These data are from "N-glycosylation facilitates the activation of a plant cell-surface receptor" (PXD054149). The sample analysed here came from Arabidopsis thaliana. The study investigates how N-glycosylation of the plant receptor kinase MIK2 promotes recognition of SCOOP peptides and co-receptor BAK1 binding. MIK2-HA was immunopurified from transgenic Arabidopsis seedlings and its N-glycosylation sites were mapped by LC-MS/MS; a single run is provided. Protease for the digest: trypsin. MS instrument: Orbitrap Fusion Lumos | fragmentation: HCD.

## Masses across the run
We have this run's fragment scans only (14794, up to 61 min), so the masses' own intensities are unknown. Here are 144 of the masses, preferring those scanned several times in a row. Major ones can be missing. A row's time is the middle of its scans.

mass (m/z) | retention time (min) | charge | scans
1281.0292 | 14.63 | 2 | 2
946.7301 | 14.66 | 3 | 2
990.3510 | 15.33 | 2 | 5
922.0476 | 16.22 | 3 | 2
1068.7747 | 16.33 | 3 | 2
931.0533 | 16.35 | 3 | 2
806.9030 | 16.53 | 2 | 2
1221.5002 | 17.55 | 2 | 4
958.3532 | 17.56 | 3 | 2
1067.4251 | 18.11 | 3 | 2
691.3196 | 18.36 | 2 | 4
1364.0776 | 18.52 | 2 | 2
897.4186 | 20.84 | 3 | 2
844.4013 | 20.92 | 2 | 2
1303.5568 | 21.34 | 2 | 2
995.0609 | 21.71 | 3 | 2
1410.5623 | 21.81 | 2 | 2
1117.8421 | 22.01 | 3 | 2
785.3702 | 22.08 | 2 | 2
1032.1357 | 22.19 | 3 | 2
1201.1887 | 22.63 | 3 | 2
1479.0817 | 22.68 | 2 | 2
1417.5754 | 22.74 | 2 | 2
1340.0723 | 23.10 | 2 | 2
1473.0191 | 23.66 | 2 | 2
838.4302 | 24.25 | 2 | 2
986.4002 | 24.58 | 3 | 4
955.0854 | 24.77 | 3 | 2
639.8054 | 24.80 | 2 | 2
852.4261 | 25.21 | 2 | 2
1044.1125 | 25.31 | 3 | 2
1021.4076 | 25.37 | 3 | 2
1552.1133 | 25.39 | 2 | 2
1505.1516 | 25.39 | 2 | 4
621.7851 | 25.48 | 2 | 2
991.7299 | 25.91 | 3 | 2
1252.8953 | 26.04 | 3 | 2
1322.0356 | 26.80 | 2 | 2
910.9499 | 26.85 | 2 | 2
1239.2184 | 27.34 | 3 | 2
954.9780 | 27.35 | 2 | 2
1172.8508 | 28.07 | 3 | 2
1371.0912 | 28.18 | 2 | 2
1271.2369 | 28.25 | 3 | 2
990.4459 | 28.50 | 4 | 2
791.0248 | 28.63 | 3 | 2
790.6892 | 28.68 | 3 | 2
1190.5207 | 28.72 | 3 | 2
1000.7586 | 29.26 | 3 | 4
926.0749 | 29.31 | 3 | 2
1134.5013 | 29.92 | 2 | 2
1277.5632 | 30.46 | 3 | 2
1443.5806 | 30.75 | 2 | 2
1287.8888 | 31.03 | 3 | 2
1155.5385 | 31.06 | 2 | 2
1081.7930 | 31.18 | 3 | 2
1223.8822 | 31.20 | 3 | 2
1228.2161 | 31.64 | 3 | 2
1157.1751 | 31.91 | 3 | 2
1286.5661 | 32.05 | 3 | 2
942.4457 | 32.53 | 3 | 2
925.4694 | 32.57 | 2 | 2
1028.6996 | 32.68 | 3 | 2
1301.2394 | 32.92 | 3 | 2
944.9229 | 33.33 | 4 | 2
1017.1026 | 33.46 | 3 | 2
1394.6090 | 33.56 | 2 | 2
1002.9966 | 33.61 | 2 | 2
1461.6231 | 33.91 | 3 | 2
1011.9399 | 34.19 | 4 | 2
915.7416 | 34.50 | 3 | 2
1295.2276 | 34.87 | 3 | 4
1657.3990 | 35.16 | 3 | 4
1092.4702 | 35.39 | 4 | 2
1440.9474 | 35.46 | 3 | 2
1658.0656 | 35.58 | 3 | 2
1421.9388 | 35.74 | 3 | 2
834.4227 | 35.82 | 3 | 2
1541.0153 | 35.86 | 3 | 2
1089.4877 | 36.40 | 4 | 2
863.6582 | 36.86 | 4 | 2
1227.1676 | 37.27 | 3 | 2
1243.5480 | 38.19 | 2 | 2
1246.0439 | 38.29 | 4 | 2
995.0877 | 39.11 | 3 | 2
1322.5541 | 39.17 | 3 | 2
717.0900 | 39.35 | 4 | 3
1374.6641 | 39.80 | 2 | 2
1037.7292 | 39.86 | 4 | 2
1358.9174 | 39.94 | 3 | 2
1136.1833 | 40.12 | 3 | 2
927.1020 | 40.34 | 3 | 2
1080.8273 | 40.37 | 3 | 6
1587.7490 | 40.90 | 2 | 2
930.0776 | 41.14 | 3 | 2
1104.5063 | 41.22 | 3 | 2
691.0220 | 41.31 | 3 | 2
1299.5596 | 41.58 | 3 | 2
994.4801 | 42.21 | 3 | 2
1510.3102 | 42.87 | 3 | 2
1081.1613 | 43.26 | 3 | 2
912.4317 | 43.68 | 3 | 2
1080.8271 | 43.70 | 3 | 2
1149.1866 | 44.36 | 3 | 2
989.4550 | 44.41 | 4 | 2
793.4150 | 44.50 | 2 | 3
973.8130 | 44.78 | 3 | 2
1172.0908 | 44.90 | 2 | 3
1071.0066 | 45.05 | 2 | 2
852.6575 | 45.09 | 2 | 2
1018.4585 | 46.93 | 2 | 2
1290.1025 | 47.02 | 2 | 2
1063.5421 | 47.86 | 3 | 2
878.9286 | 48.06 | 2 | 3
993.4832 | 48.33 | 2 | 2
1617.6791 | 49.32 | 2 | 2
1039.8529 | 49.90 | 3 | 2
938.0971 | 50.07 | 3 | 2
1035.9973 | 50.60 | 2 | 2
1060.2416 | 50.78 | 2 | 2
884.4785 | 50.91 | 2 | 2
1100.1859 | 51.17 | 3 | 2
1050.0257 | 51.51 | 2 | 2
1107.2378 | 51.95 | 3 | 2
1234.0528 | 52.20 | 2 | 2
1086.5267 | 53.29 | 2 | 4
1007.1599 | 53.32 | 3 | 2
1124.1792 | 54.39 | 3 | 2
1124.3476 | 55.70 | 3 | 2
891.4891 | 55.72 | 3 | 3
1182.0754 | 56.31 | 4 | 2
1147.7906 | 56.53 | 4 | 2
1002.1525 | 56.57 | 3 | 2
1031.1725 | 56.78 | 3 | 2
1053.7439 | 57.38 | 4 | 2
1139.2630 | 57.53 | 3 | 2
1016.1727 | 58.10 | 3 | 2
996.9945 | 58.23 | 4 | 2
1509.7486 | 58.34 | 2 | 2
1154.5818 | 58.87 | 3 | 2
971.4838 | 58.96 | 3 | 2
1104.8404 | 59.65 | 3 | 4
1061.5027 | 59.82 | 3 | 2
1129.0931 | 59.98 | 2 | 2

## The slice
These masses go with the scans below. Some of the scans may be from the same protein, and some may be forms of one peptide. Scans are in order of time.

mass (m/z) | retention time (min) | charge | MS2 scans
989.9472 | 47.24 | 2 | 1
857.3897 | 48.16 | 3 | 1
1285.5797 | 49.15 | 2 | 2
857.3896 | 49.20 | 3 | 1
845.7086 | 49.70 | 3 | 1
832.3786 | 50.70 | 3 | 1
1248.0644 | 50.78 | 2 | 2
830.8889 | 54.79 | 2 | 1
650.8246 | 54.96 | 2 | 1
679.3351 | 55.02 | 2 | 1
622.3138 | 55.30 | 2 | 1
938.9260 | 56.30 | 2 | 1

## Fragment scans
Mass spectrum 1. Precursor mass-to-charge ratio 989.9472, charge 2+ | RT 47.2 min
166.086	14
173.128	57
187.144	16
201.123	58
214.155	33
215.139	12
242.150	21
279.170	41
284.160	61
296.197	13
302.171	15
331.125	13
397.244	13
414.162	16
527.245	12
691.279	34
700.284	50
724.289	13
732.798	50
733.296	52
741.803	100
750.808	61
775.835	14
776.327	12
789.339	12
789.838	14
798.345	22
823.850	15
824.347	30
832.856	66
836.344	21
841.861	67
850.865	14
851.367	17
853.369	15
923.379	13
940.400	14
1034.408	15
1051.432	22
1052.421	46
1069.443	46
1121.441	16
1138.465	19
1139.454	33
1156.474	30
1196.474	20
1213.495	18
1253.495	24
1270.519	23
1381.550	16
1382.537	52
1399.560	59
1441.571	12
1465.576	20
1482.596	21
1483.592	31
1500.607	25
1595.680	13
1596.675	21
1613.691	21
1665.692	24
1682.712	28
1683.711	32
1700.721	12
Best candidate: QIEEHTDSESGGETLSIF - almost certain, 99%
Identified fragments: b14-H2O++ 741.803 | b16-H2O++ 841.861 | internal TLS-H2O 284.160 | b14++ 750.808 | b13 1399.560 | internal LS 201.123 | internal LS-CO 173.128 | b13-NH3 1382.537 | b13++ 700.284 | b9 1069.443 | b9-NH3 1052.421 | y2 279.170 | b13-H2O++ 691.279 | a2 214.155 | b10-NH3 1139.454 | b16-NH3 1683.711 | b14-NH3 1483.592 | b10 1156.474 | b16-H2O 1682.712 | b14 1500.607 | b12-NH3 1253.495 | b12 1270.519 | b9-H2O 1051.432 | b15-H2O++ 798.345 | b7-NH3 836.344 | b15-NH3 1596.675 | b15 1613.691 | b2 242.150 | b14-H2O 1482.596 | b11-NH3 1196.474 | b10-H2O 1138.465 | b11 1213.495 | b16++ isotope 851.367 | b13-H2O 1381.550 | internal TL-CO 187.144 | b7 853.369 | internal TLS 302.171 | y1 166.086 | b16++ 850.865 | b8 940.400 | internal ESGG 331.125 | b15-H2O 1595.680 | b8-NH3 923.379 | internal TL 215.139 | b16 1700.721

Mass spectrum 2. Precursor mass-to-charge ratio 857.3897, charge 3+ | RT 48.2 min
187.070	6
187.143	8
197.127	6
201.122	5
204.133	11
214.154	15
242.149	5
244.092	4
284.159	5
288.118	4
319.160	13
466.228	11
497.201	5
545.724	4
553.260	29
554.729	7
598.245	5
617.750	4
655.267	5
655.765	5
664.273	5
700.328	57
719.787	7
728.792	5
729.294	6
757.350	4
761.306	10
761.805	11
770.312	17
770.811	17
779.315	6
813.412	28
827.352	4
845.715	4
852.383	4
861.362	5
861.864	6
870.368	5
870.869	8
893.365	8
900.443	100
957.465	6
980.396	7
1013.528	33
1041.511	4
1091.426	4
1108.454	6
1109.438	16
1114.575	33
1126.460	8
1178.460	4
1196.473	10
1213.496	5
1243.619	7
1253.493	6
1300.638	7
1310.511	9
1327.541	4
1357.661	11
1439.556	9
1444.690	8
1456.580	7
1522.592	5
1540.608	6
Best candidate: QIE[Carbamidomethyl]EHTDSESGGETLSIFSFDGK - less likely, 20%; alternatively QIEE[Carbamidomethyl]HTDSESGGETLSIFSFDGK - less likely, 20%; alternatively QIEEHTD[Carbamidomethyl]SESGGETLSIFSFDGK - less likely, 15%; alternatively QIEEH[Carbamidomethyl]TDSESGGETLSIFSFDGK - less likely, 15%
The site of the modification is ambiguous.
Identified fragments for the first candidate: y8 900.443 | y6 700.328 | y9 1013.528 | y10 1114.575 | y5 553.260 | y7 813.412 | b14-H2O++ isotope 770.811 | b14-H2O++ 770.312 | b9-NH3 1109.438 | a2 214.154 | y3 319.160 | y13 1357.661 | y4 466.228 | y2 204.133 | b10-NH3 1196.473 | b13-NH3 1439.556 | b12-NH3 1310.511 | b7-NH3 893.365 | b16-NH3++ 870.869 | y14 1444.690 | b9 1126.460 | b8-NH3 980.396 | b13 1456.580 | b13-H2O++ 719.787 | y12 1300.638 | y11 1243.619 | b9-H2O++ 554.729 | b13++ isotope 729.294 | b14++ 779.315 | internal GE 187.070 | b9-H2O 1108.454 | b14-NH3 1540.608 | b11-NH3 1253.493 | b2 242.149 | internal FSFD 497.201 | b10-H2O++ 598.245 | b13++ 728.792 | b12-H2O++ isotope 655.765 | b16-H2O++ 870.368 | b12++ 664.273 | b10 1213.496 | internal LS 201.122 | b12-H2O++ 655.267 | internal GET 288.118 | b12 1327.541 | internal GGE 244.092 | b15-NH3++ 827.352

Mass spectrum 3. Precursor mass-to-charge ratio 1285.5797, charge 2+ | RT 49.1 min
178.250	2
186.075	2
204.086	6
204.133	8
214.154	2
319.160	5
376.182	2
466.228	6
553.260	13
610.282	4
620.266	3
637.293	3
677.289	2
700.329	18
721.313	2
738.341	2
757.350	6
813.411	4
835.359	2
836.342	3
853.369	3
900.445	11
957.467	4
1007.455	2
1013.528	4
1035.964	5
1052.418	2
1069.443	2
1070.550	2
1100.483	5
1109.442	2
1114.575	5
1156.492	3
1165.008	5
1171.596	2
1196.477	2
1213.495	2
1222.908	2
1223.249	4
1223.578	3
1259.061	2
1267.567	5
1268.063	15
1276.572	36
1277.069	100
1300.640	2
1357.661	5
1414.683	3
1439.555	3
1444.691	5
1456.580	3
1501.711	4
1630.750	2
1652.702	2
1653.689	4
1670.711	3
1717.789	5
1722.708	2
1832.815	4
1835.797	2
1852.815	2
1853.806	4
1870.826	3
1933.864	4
Against scan 1, the neutral mass is about 591.26 Da heavier. Shared peaks include that scan's b7, b9 and b11.
Best candidate: QIEEHTDSESGGE[Carbamidomethyl]TLSIFSFDGK - highly likely, 90%
Identified fragments: precursor-NH3++ 1277.069 | precursor-H2O++ 1276.572 | y6 700.329 | y5 553.260 | y8 900.445 | y2 204.133 | y4 466.228 | y3 319.160 | y16 1717.789 | y10 1114.575 | y19++ 1035.964 | y12 1357.661 | y20++ 1100.483 | y21++ 1165.008 | y7 813.411 | y18 1933.864 | y14 1501.711 | y9 1013.528 | b17-NH3 1853.806 | y17 1832.815 | b15-NH3 1653.689 | b15 1670.711 | b5 637.293 | y13 1414.683 | b17 1870.826 | b5-NH3 620.266 | b7-NH3 836.342 | b7 853.369 | b13 1456.580 | b13-NH3 1439.555 | b6-NH3 721.313 | b17-H2O 1852.815 | b9 1069.443 | y11 1300.640 | b7-H2O 835.359 | b11-NH3 1196.477 | b6 738.341 | y15 1630.750 | b11 1213.495 | b15-H2O 1652.702 | b9-NH3 1052.418 | a2 214.154

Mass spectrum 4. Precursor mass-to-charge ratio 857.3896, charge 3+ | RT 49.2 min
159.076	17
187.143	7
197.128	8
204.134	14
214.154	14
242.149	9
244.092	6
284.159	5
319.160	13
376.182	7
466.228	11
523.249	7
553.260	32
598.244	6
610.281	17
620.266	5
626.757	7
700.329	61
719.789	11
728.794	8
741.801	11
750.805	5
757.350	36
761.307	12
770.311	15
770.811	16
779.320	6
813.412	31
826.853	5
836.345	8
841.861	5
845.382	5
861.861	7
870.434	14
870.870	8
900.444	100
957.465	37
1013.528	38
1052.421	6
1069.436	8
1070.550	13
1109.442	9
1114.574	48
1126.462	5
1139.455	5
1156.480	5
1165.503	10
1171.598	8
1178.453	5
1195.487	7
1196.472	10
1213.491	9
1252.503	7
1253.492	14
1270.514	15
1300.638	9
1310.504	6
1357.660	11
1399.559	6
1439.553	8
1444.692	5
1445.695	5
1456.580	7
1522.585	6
The same neutral mass as scan 3, at another charge and at about the same time. A modification may sit on another residue here, which would move the fragments between the two sites. Recurring here: scan 3's y3, y4, y5, y6, y7, y8, y9 and y10.
Best candidate: QIEEHTDSE[Carbamidomethyl]SGGETLSIFSFDGK - about even, 55%; alternatively QIEEHTD[Carbamidomethyl]SESGGETLSIFSFDGK - less likely, 10%
The site of the modification is ambiguous.
Identified fragments for the first candidate: y8 900.444 | y6 700.329 | y10 1114.574 | y9 1013.528 | y5 553.260 | y7 813.412 | b14-H2O++ isotope 770.811 | b11 1270.514 | b14-H2O++ 770.311 | a2 214.154 | b11-NH3 1253.492 | y2 204.134 | y3 319.160 | y13 1357.660 | y4 466.228 | b13-H2O++ 719.789 | b10-NH3 1196.472 | b9-NH3 1109.442 | b10 1213.491 | y12 1300.638 | b2 242.149 | b7-NH3 836.345 | b13-NH3 1439.553 | b13++ 728.794 | b10-H2O 1195.487 | b13 1456.580 | b11-H2O 1252.503 | b11-H2O++ 626.757 | b10-H2O++ 598.244 | b12-NH3 1310.504 | b14++ 779.320 | internal GGE 244.092 | y14 isotope 1445.695 | b5-NH3 620.266 | b15-H2O++ 826.853 | y14 1444.692 | b9 1126.462

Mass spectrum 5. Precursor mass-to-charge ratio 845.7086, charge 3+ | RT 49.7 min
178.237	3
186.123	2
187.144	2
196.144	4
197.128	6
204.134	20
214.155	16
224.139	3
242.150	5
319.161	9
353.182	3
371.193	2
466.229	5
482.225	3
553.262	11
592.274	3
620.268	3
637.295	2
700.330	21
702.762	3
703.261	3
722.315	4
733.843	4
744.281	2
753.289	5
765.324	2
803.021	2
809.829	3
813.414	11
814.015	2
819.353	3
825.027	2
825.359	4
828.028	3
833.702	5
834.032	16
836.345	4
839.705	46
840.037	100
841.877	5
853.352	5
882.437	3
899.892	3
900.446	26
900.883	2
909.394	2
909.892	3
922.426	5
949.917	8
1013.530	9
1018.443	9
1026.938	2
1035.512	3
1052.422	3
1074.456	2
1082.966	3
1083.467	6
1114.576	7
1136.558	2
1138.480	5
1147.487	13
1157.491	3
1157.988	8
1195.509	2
Against scan 3, the neutral mass is about 35.04 Da lighter. Shared peaks include scan 3's y3, y4, y5, y6, y7, y8, y9 and y10. Moved by the same mass, divided by the ion's charge: scan 3's y19++ to 1018.443, y20++ to 1082.966, y21++ to 1147.487.
Best candidate: QIEEHTDSESGGETLSIFSFDGK + a sodium ion in place of a proton (+21.982 Da) (site open) - highly likely, 90%
Identified fragments: precursor-NH3+++ 840.037 | precursor-H2O+++ 839.705 | y8 900.446 | y6 700.330 | y2 204.134 | a2 214.155 | y21++ 1147.487 | y5 553.262 | y7 813.414 | y3 319.161 | y19++ 1018.443 | y9 1013.530 | b21-NH3++ 1157.988 | y18++ 949.917 | y10 1114.576 | y20++ isotope 1083.467 | y4 466.229 | b2 242.150 | y16++ 841.877 | b14-NH3++ 753.289 | y14++ 733.843 | b7-NH3 836.345 | y20+++ 722.315 | b5-NH3 620.268 | b21-H2O++ 1157.491 | b9-NH3 1052.422 | b13-NH3++ isotope 703.261 | b4-H2O 482.225 | b13-NH3++ 702.762 | b17-NH3++ 909.892 | y8-H2O 882.437 | b15-NH3++ 809.829 | y20++ 1082.966 | b2-H2O 224.139 | b3-H2O 353.182 | b3 371.193 | y20-NH3++ 1074.456 | b17-H2O++ 909.394 | y2-H2O 186.123 | y21+++ 765.324 | b19-NH3++ 1026.938 | b5 637.295 | y22+++ 803.021

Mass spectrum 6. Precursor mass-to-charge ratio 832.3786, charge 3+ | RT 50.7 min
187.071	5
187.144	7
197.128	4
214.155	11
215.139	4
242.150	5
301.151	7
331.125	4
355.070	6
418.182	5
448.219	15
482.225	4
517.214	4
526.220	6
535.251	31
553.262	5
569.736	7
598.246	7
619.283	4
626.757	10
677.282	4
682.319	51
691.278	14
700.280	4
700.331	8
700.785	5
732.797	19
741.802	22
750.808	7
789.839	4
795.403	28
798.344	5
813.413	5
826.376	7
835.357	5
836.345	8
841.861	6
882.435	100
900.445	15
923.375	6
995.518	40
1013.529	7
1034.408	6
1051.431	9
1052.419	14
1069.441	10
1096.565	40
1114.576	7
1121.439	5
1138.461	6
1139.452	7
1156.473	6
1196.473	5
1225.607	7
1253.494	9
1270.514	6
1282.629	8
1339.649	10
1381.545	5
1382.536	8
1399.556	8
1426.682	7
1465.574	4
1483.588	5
Best candidate: none found

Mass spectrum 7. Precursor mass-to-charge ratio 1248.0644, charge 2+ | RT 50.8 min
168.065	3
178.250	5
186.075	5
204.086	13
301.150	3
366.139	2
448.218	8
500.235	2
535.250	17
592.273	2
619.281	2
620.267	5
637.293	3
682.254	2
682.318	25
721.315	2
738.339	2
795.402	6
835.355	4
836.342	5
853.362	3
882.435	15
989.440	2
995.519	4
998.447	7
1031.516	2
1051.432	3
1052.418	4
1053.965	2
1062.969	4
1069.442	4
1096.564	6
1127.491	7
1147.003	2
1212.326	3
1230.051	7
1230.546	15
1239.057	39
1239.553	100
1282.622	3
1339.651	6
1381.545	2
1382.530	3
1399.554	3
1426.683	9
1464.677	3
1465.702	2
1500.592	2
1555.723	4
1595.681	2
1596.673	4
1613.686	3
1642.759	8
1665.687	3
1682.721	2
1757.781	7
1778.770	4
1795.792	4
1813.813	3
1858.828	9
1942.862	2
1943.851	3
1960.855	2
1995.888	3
Relative to scan 3, this peptide measures about 75.03 Da lighter. Recurring here: that scan's b5, b6, b7 and b9. Moved by the same mass: scan 3's y12 to 1282.622, y13 to 1339.651, y14 to 1426.683, y15 to 1555.723, y16 to 1642.759.
Best candidate: QIEEHTDSESGGETLSIFSFD[Dehydrated]GK - highly likely, 85%
Identified fragments: precursor-NH3++ 1239.553 | precursor-H2O++ 1239.057 | y6 682.318 | y5 535.250 | y8 882.435 | y14 1426.683 | y18 1858.828 | y4 448.218 | y16 1642.759 | y19++ 998.447 | y17 1757.781 | y21++ 1127.491 | y13 1339.651 | y10 1096.564 | y7 795.402 | b7-NH3 836.342 | b5-NH3 620.267 | b17-H2O 1795.792 | b15-NH3 1596.673 | y15 1555.723 | y20++ 1062.969 | y9 995.519 | b9 1069.442 | b7-H2O 835.355 | b9-NH3 1052.418 | b15 1613.686 | b13 1399.554 | b18-NH3 1943.851 | b5 637.293 | y19 1995.888 | y3 301.150 | y12 1282.622 | b9-H2O 1051.432 | b17 1813.813 | b7 853.362 | b13-NH3 1382.530 | y20-H2O++ 1053.965 | b16-H2O 1682.721 | b4 500.235 | b6-NH3 721.315 | b6 738.339 | b15-H2O 1595.681 | b18-H2O 1942.862 | b5-H2O 619.281 | y19-H2O++ 989.440 | b13-H2O 1381.545

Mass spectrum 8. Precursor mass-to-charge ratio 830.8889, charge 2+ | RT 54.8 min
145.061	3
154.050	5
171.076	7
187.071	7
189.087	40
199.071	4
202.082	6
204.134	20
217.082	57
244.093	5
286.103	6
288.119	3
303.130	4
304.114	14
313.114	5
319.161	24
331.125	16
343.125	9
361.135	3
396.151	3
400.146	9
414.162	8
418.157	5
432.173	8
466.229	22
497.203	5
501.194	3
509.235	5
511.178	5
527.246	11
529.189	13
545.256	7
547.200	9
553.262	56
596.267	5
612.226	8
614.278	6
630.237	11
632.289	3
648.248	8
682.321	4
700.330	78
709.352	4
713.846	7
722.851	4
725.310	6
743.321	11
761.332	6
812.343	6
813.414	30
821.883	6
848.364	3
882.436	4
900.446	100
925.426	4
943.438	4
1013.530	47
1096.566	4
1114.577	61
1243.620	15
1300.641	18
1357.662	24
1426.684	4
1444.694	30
Relative to scan 3, the neutral mass is about 909.38 Da lighter. Recurring here: scan 3's y3, y4, y5, y6, y7, y8, y9 and y10. Moved by the same mass: scan 3's b11 to 304.114 (b3 here), b13 to 547.200 (b6 here), b15 to 761.332 (b8 here).
Best candidate: SESGGETLSIFSFDGK - almost certain, 99%
Identified fragments: y8 900.446 | y6 700.330 | y10 1114.577 | b2 217.082 | y5 553.262 | y9 1013.530 | a2 189.087 | y14 1444.694 | y7 813.414 | y3 319.161 | y13 1357.662 | y4 466.229 | y2 204.134 | y12 1300.641 | internal ESGG 331.125 | y11 1243.620 | b3 304.114 | b6-H2O 529.189 | b8-H2O 743.321 | b7-H2O 630.237 | b6 547.200 | b5-H2O 400.146 | b4-H2O 343.125 | b7 648.248 | y14-H2O++ 713.846 | internal GE 187.071 | internal SGG 202.082 | b3-H2O 286.103 | b8 761.332 | precursor-H2O++ 821.883 | internal GGE 244.093 | b5 418.157 | internal FSFD 497.203 | y10-H2O 1096.566 | b10-H2O 943.438 | y6-H2O 682.321 | b2-H2O 199.071 | y8-H2O 882.436 | y14-H2O 1426.684 | y14++ 722.851 | internal SG 145.061 | internal GET 288.119 | b9 848.364 | b4 361.135

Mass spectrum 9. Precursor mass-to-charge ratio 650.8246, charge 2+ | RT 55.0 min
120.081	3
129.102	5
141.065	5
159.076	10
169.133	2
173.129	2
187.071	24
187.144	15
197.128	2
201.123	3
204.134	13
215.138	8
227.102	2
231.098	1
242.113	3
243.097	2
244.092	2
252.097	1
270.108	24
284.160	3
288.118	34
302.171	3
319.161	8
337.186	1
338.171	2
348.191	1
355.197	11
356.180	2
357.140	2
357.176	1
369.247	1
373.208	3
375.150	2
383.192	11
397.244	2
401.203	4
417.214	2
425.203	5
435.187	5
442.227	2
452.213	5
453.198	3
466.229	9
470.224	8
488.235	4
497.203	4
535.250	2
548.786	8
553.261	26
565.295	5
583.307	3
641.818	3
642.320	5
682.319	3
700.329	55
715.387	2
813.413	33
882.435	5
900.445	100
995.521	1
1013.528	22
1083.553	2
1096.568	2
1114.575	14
Against scan 8, the neutral mass is about 360.13 Da lighter. Recurring here: scan 8's y3, y4, y5, y6, y7, y8, y9 and y10. Moved by the same mass: that scan's b6 to 187.071 (b2 here), b7 to 288.118 (b3 here), b8 to 401.203 (b4 here), b9 to 488.235 (b5 here).
Best candidate: GETLSIFSFDGK - almost certain, 99%
Identified fragments: y8 900.445 | y6 700.329 | b3 288.118 | y7 813.413 | y5 553.261 | b3-H2O 270.108 | b2 187.071 | y9 1013.528 | internal TL-CO 187.144 | y10 1114.575 | y2 204.134 | b4-H2O 383.192 | a2 159.076 | y4 466.229 | internal TL 215.138 | y10-H2O++ 548.786 | b5-H2O 470.224 | y3 319.161 | y8-H2O 882.435 | y1-H2O 129.102 | precursor-H2O++ isotope 642.320 | b4 401.203 | b5 488.235 | internal FSFD 497.203 | b6-H2O 583.307 | a4 373.208 | internal TLS-H2O 284.160 | immonium F 120.081 | precursor-H2O++ 641.818 | internal LS 201.123 | y6-H2O 682.319 | internal TLS 302.171 | internal TL-H2O 197.128 | y5-H2O 535.250 | y10-H2O 1096.568 | internal LS-CO 173.129 | internal SIF 348.191 | internal ET 231.098 | y9-H2O 995.521

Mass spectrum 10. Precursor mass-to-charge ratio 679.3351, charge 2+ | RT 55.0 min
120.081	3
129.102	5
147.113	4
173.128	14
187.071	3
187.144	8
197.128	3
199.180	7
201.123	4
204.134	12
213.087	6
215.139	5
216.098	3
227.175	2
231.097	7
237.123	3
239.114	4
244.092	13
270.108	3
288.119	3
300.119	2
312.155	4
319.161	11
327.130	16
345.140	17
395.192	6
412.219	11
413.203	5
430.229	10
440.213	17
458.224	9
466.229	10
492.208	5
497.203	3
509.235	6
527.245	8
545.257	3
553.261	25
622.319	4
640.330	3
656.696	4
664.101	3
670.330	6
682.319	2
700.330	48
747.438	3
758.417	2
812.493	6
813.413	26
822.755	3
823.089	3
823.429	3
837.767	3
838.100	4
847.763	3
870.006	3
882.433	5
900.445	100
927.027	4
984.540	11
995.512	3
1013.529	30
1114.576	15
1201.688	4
Against scan 9, the neutral mass is about 57.02 Da heavier. Recurring here: scan 9's y3, y4, y5, y6, y7, y8, y9 and y10. Moved by the same mass: that scan's b2 to 244.092 (b3 here), b3 to 345.140 (b4 here), b4 to 458.224 (b5 here), b5 to 545.257 (b6 here).
Best candidate: GGETLSIFSFDGK - almost certain, 99%
Identified fragments: y8 900.445 | y6 700.330 | y9 1013.529 | y7 813.413 | y5 553.261 | b5-H2O 440.213 | b4 345.140 | b4-H2O 327.130 | y10 1114.576 | internal LS-CO 173.128 | b3 244.092 | y2 204.134 | y3 319.161 | y4 466.229 | a5 430.229 | b5 458.224 | internal TL-CO 187.144 | b6-H2O 527.245 | internal ET 231.097 | internal ET-H2O 213.087 | precursor-H2O++ 670.330 | internal TL 215.139 | y8-H2O 882.433 | y1-H2O 129.102 | y11++ 622.319 | internal LS 201.123 | y1 147.113 | internal FSFD 497.203 | a3 216.098 | immonium F 120.081 | b7-H2O 640.330 | b6 545.257 | internal TL-H2O 197.128 | internal GET-H2O 270.108 | internal GE 187.071 | internal GET 288.119 | y9-H2O 995.512 | y6-H2O 682.319

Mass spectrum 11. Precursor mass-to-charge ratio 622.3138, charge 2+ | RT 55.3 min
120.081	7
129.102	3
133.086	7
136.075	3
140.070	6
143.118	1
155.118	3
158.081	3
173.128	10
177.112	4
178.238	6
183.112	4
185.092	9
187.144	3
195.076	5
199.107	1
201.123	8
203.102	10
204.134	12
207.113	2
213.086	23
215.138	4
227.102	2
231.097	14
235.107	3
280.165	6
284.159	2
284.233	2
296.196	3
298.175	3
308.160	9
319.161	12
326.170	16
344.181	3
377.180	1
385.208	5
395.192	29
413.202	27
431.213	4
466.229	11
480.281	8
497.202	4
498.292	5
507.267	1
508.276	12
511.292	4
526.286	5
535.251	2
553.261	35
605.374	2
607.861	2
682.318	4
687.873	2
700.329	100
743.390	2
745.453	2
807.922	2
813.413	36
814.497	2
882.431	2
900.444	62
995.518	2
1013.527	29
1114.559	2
Relative to scan 9, the neutral mass is about 57.02 Da lighter. Shared peaks include scan 9's y2, y3, y4, y5, y6, y7, y8 and y9. Shifted by that mass: scan 9's b3 to 231.097 (b2 here), b4 to 344.181 (b3 here), b5 to 431.213 (b4 here).
Best candidate: ETLSIFSFDGK - almost certain, 99%
Identified fragments: y6 700.329 | y8 900.444 | y7 813.413 | y5 553.261 | y9 1013.527 | b4-H2O 413.202 | b2-H2O 213.086 | b3-H2O 326.170 | b2 231.097 | y2 204.134 | y3 319.161 | y4 466.229 | internal LS-CO 173.128 | a2 203.102 | internal LS 201.123 | immonium F 120.081 | b5-H2O 526.286 | y6-H2O 682.318 | internal FSFD 497.202 | b4 431.213 | internal LS-H2O 183.112 | internal TL 215.138 | internal TL-CO 187.144 | b3 344.181 | internal FS 235.107 | y1-H2O 129.102 | y8-H2O 882.431 | internal FS-CO 207.113 | y9-H2O 995.518 | y5-H2O 535.251 | y9++ 507.267

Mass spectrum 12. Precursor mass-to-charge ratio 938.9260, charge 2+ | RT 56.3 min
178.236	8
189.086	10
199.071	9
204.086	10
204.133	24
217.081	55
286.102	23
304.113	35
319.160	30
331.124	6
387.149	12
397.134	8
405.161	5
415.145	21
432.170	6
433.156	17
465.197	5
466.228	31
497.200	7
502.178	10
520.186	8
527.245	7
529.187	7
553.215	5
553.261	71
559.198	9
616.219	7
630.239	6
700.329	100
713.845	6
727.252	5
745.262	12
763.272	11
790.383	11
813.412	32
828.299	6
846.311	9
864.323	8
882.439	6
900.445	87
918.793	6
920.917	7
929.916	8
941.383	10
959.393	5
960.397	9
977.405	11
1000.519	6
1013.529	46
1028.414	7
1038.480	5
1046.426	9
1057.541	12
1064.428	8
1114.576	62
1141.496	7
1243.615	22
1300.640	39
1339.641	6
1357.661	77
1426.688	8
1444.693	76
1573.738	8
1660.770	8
Relative to scan 8, the neutral mass is about 216.07 Da heavier. Shared peaks include scan 8's y7, y8, y9, y10, y11, y12, y13 and y14. Moved by the same mass: that scan's b2 to 433.156 (b4 here), b3 to 520.186 (b5 here), b6 to 763.272 (b8 here), b7 to 864.323 (b9 here), b8 to 977.405 (b10 here).
Best candidate: TDSESGGETLSIFSFDGK - almost certain, 99%
Identified fragments: y6 700.329 | y8 900.445 | y13 1357.661 | y14 1444.693 | y5 553.261 | y10 1114.576 | b2 217.081 | y9 1013.529 | y12 1300.640 | b3 304.113 | y7 813.412 | y4 466.228 | y3 319.160 | y2 204.133 | b3-H2O 286.102 | y11 1243.615 | b4-H2O 415.145 | b4 433.156 | b8-H2O 745.262 | b8 763.272 | b10 977.405 | b5-H2O 502.178 | a2 189.086 | b2-H2O 199.071 | b6-H2O 559.198 | b9-H2O 846.311 | b11-H2O 1046.426 | y15 1573.738 | precursor-H2O++ 929.916 | b9 864.323 | b11 1064.428 | y14-H2O 1426.688 | y16 1660.770 | b5 520.186 | internal FSFD 497.200 | b7-H2O 616.219 | internal ESGG 331.124 | y13-H2O 1339.641 | y14-H2O++ 713.845 | y8-H2O 882.439 | b10-H2O 959.393 | a4 405.161

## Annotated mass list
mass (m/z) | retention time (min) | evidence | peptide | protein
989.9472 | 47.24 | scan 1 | QIEEHTDSESGGETLSIF | MIK2
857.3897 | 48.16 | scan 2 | QIE[Carbamidomethyl]EHTDSESGGETLSIFSFDGK (only a guess) | MIK2, if the peptide is right
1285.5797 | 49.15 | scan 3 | QIEEHTDSESGGE[Carbamidomethyl]TLSIFSFDGK | MIK2
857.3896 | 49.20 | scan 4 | QIEEHTDSE[Carbamidomethyl]SGGETLSIFSFDGK (uncertain) | MIK2, if the peptide is right
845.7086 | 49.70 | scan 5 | QIEEHTDSESGGETLSIFSFDGK plus a sodium ion in place of a proton (+21.982 Da), site not determined | MIK2
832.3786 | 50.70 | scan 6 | not assigned | -
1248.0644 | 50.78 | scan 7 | QIEEHTDSESGGETLSIFSFD[Dehydrated]GK | MIK2
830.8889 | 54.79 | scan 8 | SESGGETLSIFSFDGK | MIK2
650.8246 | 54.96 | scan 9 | GETLSIFSFDGK | MIK2
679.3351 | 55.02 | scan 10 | GGETLSIFSFDGK | MIK2
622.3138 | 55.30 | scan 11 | ETLSIFSFDGK | MIK2
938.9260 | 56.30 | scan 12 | TDSESGGETLSIFSFDGK | MIK2

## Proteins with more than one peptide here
- Scans 1, 3, 5, 7, 8, 9, 10, 11 and 12: 7 peptides of MDIS1-interacting receptor like kinase 2 (MIK2, Q8VZG8). These scans cover residues 740-762 of its 1045 residues. Scans 2 and 4 may belong here too.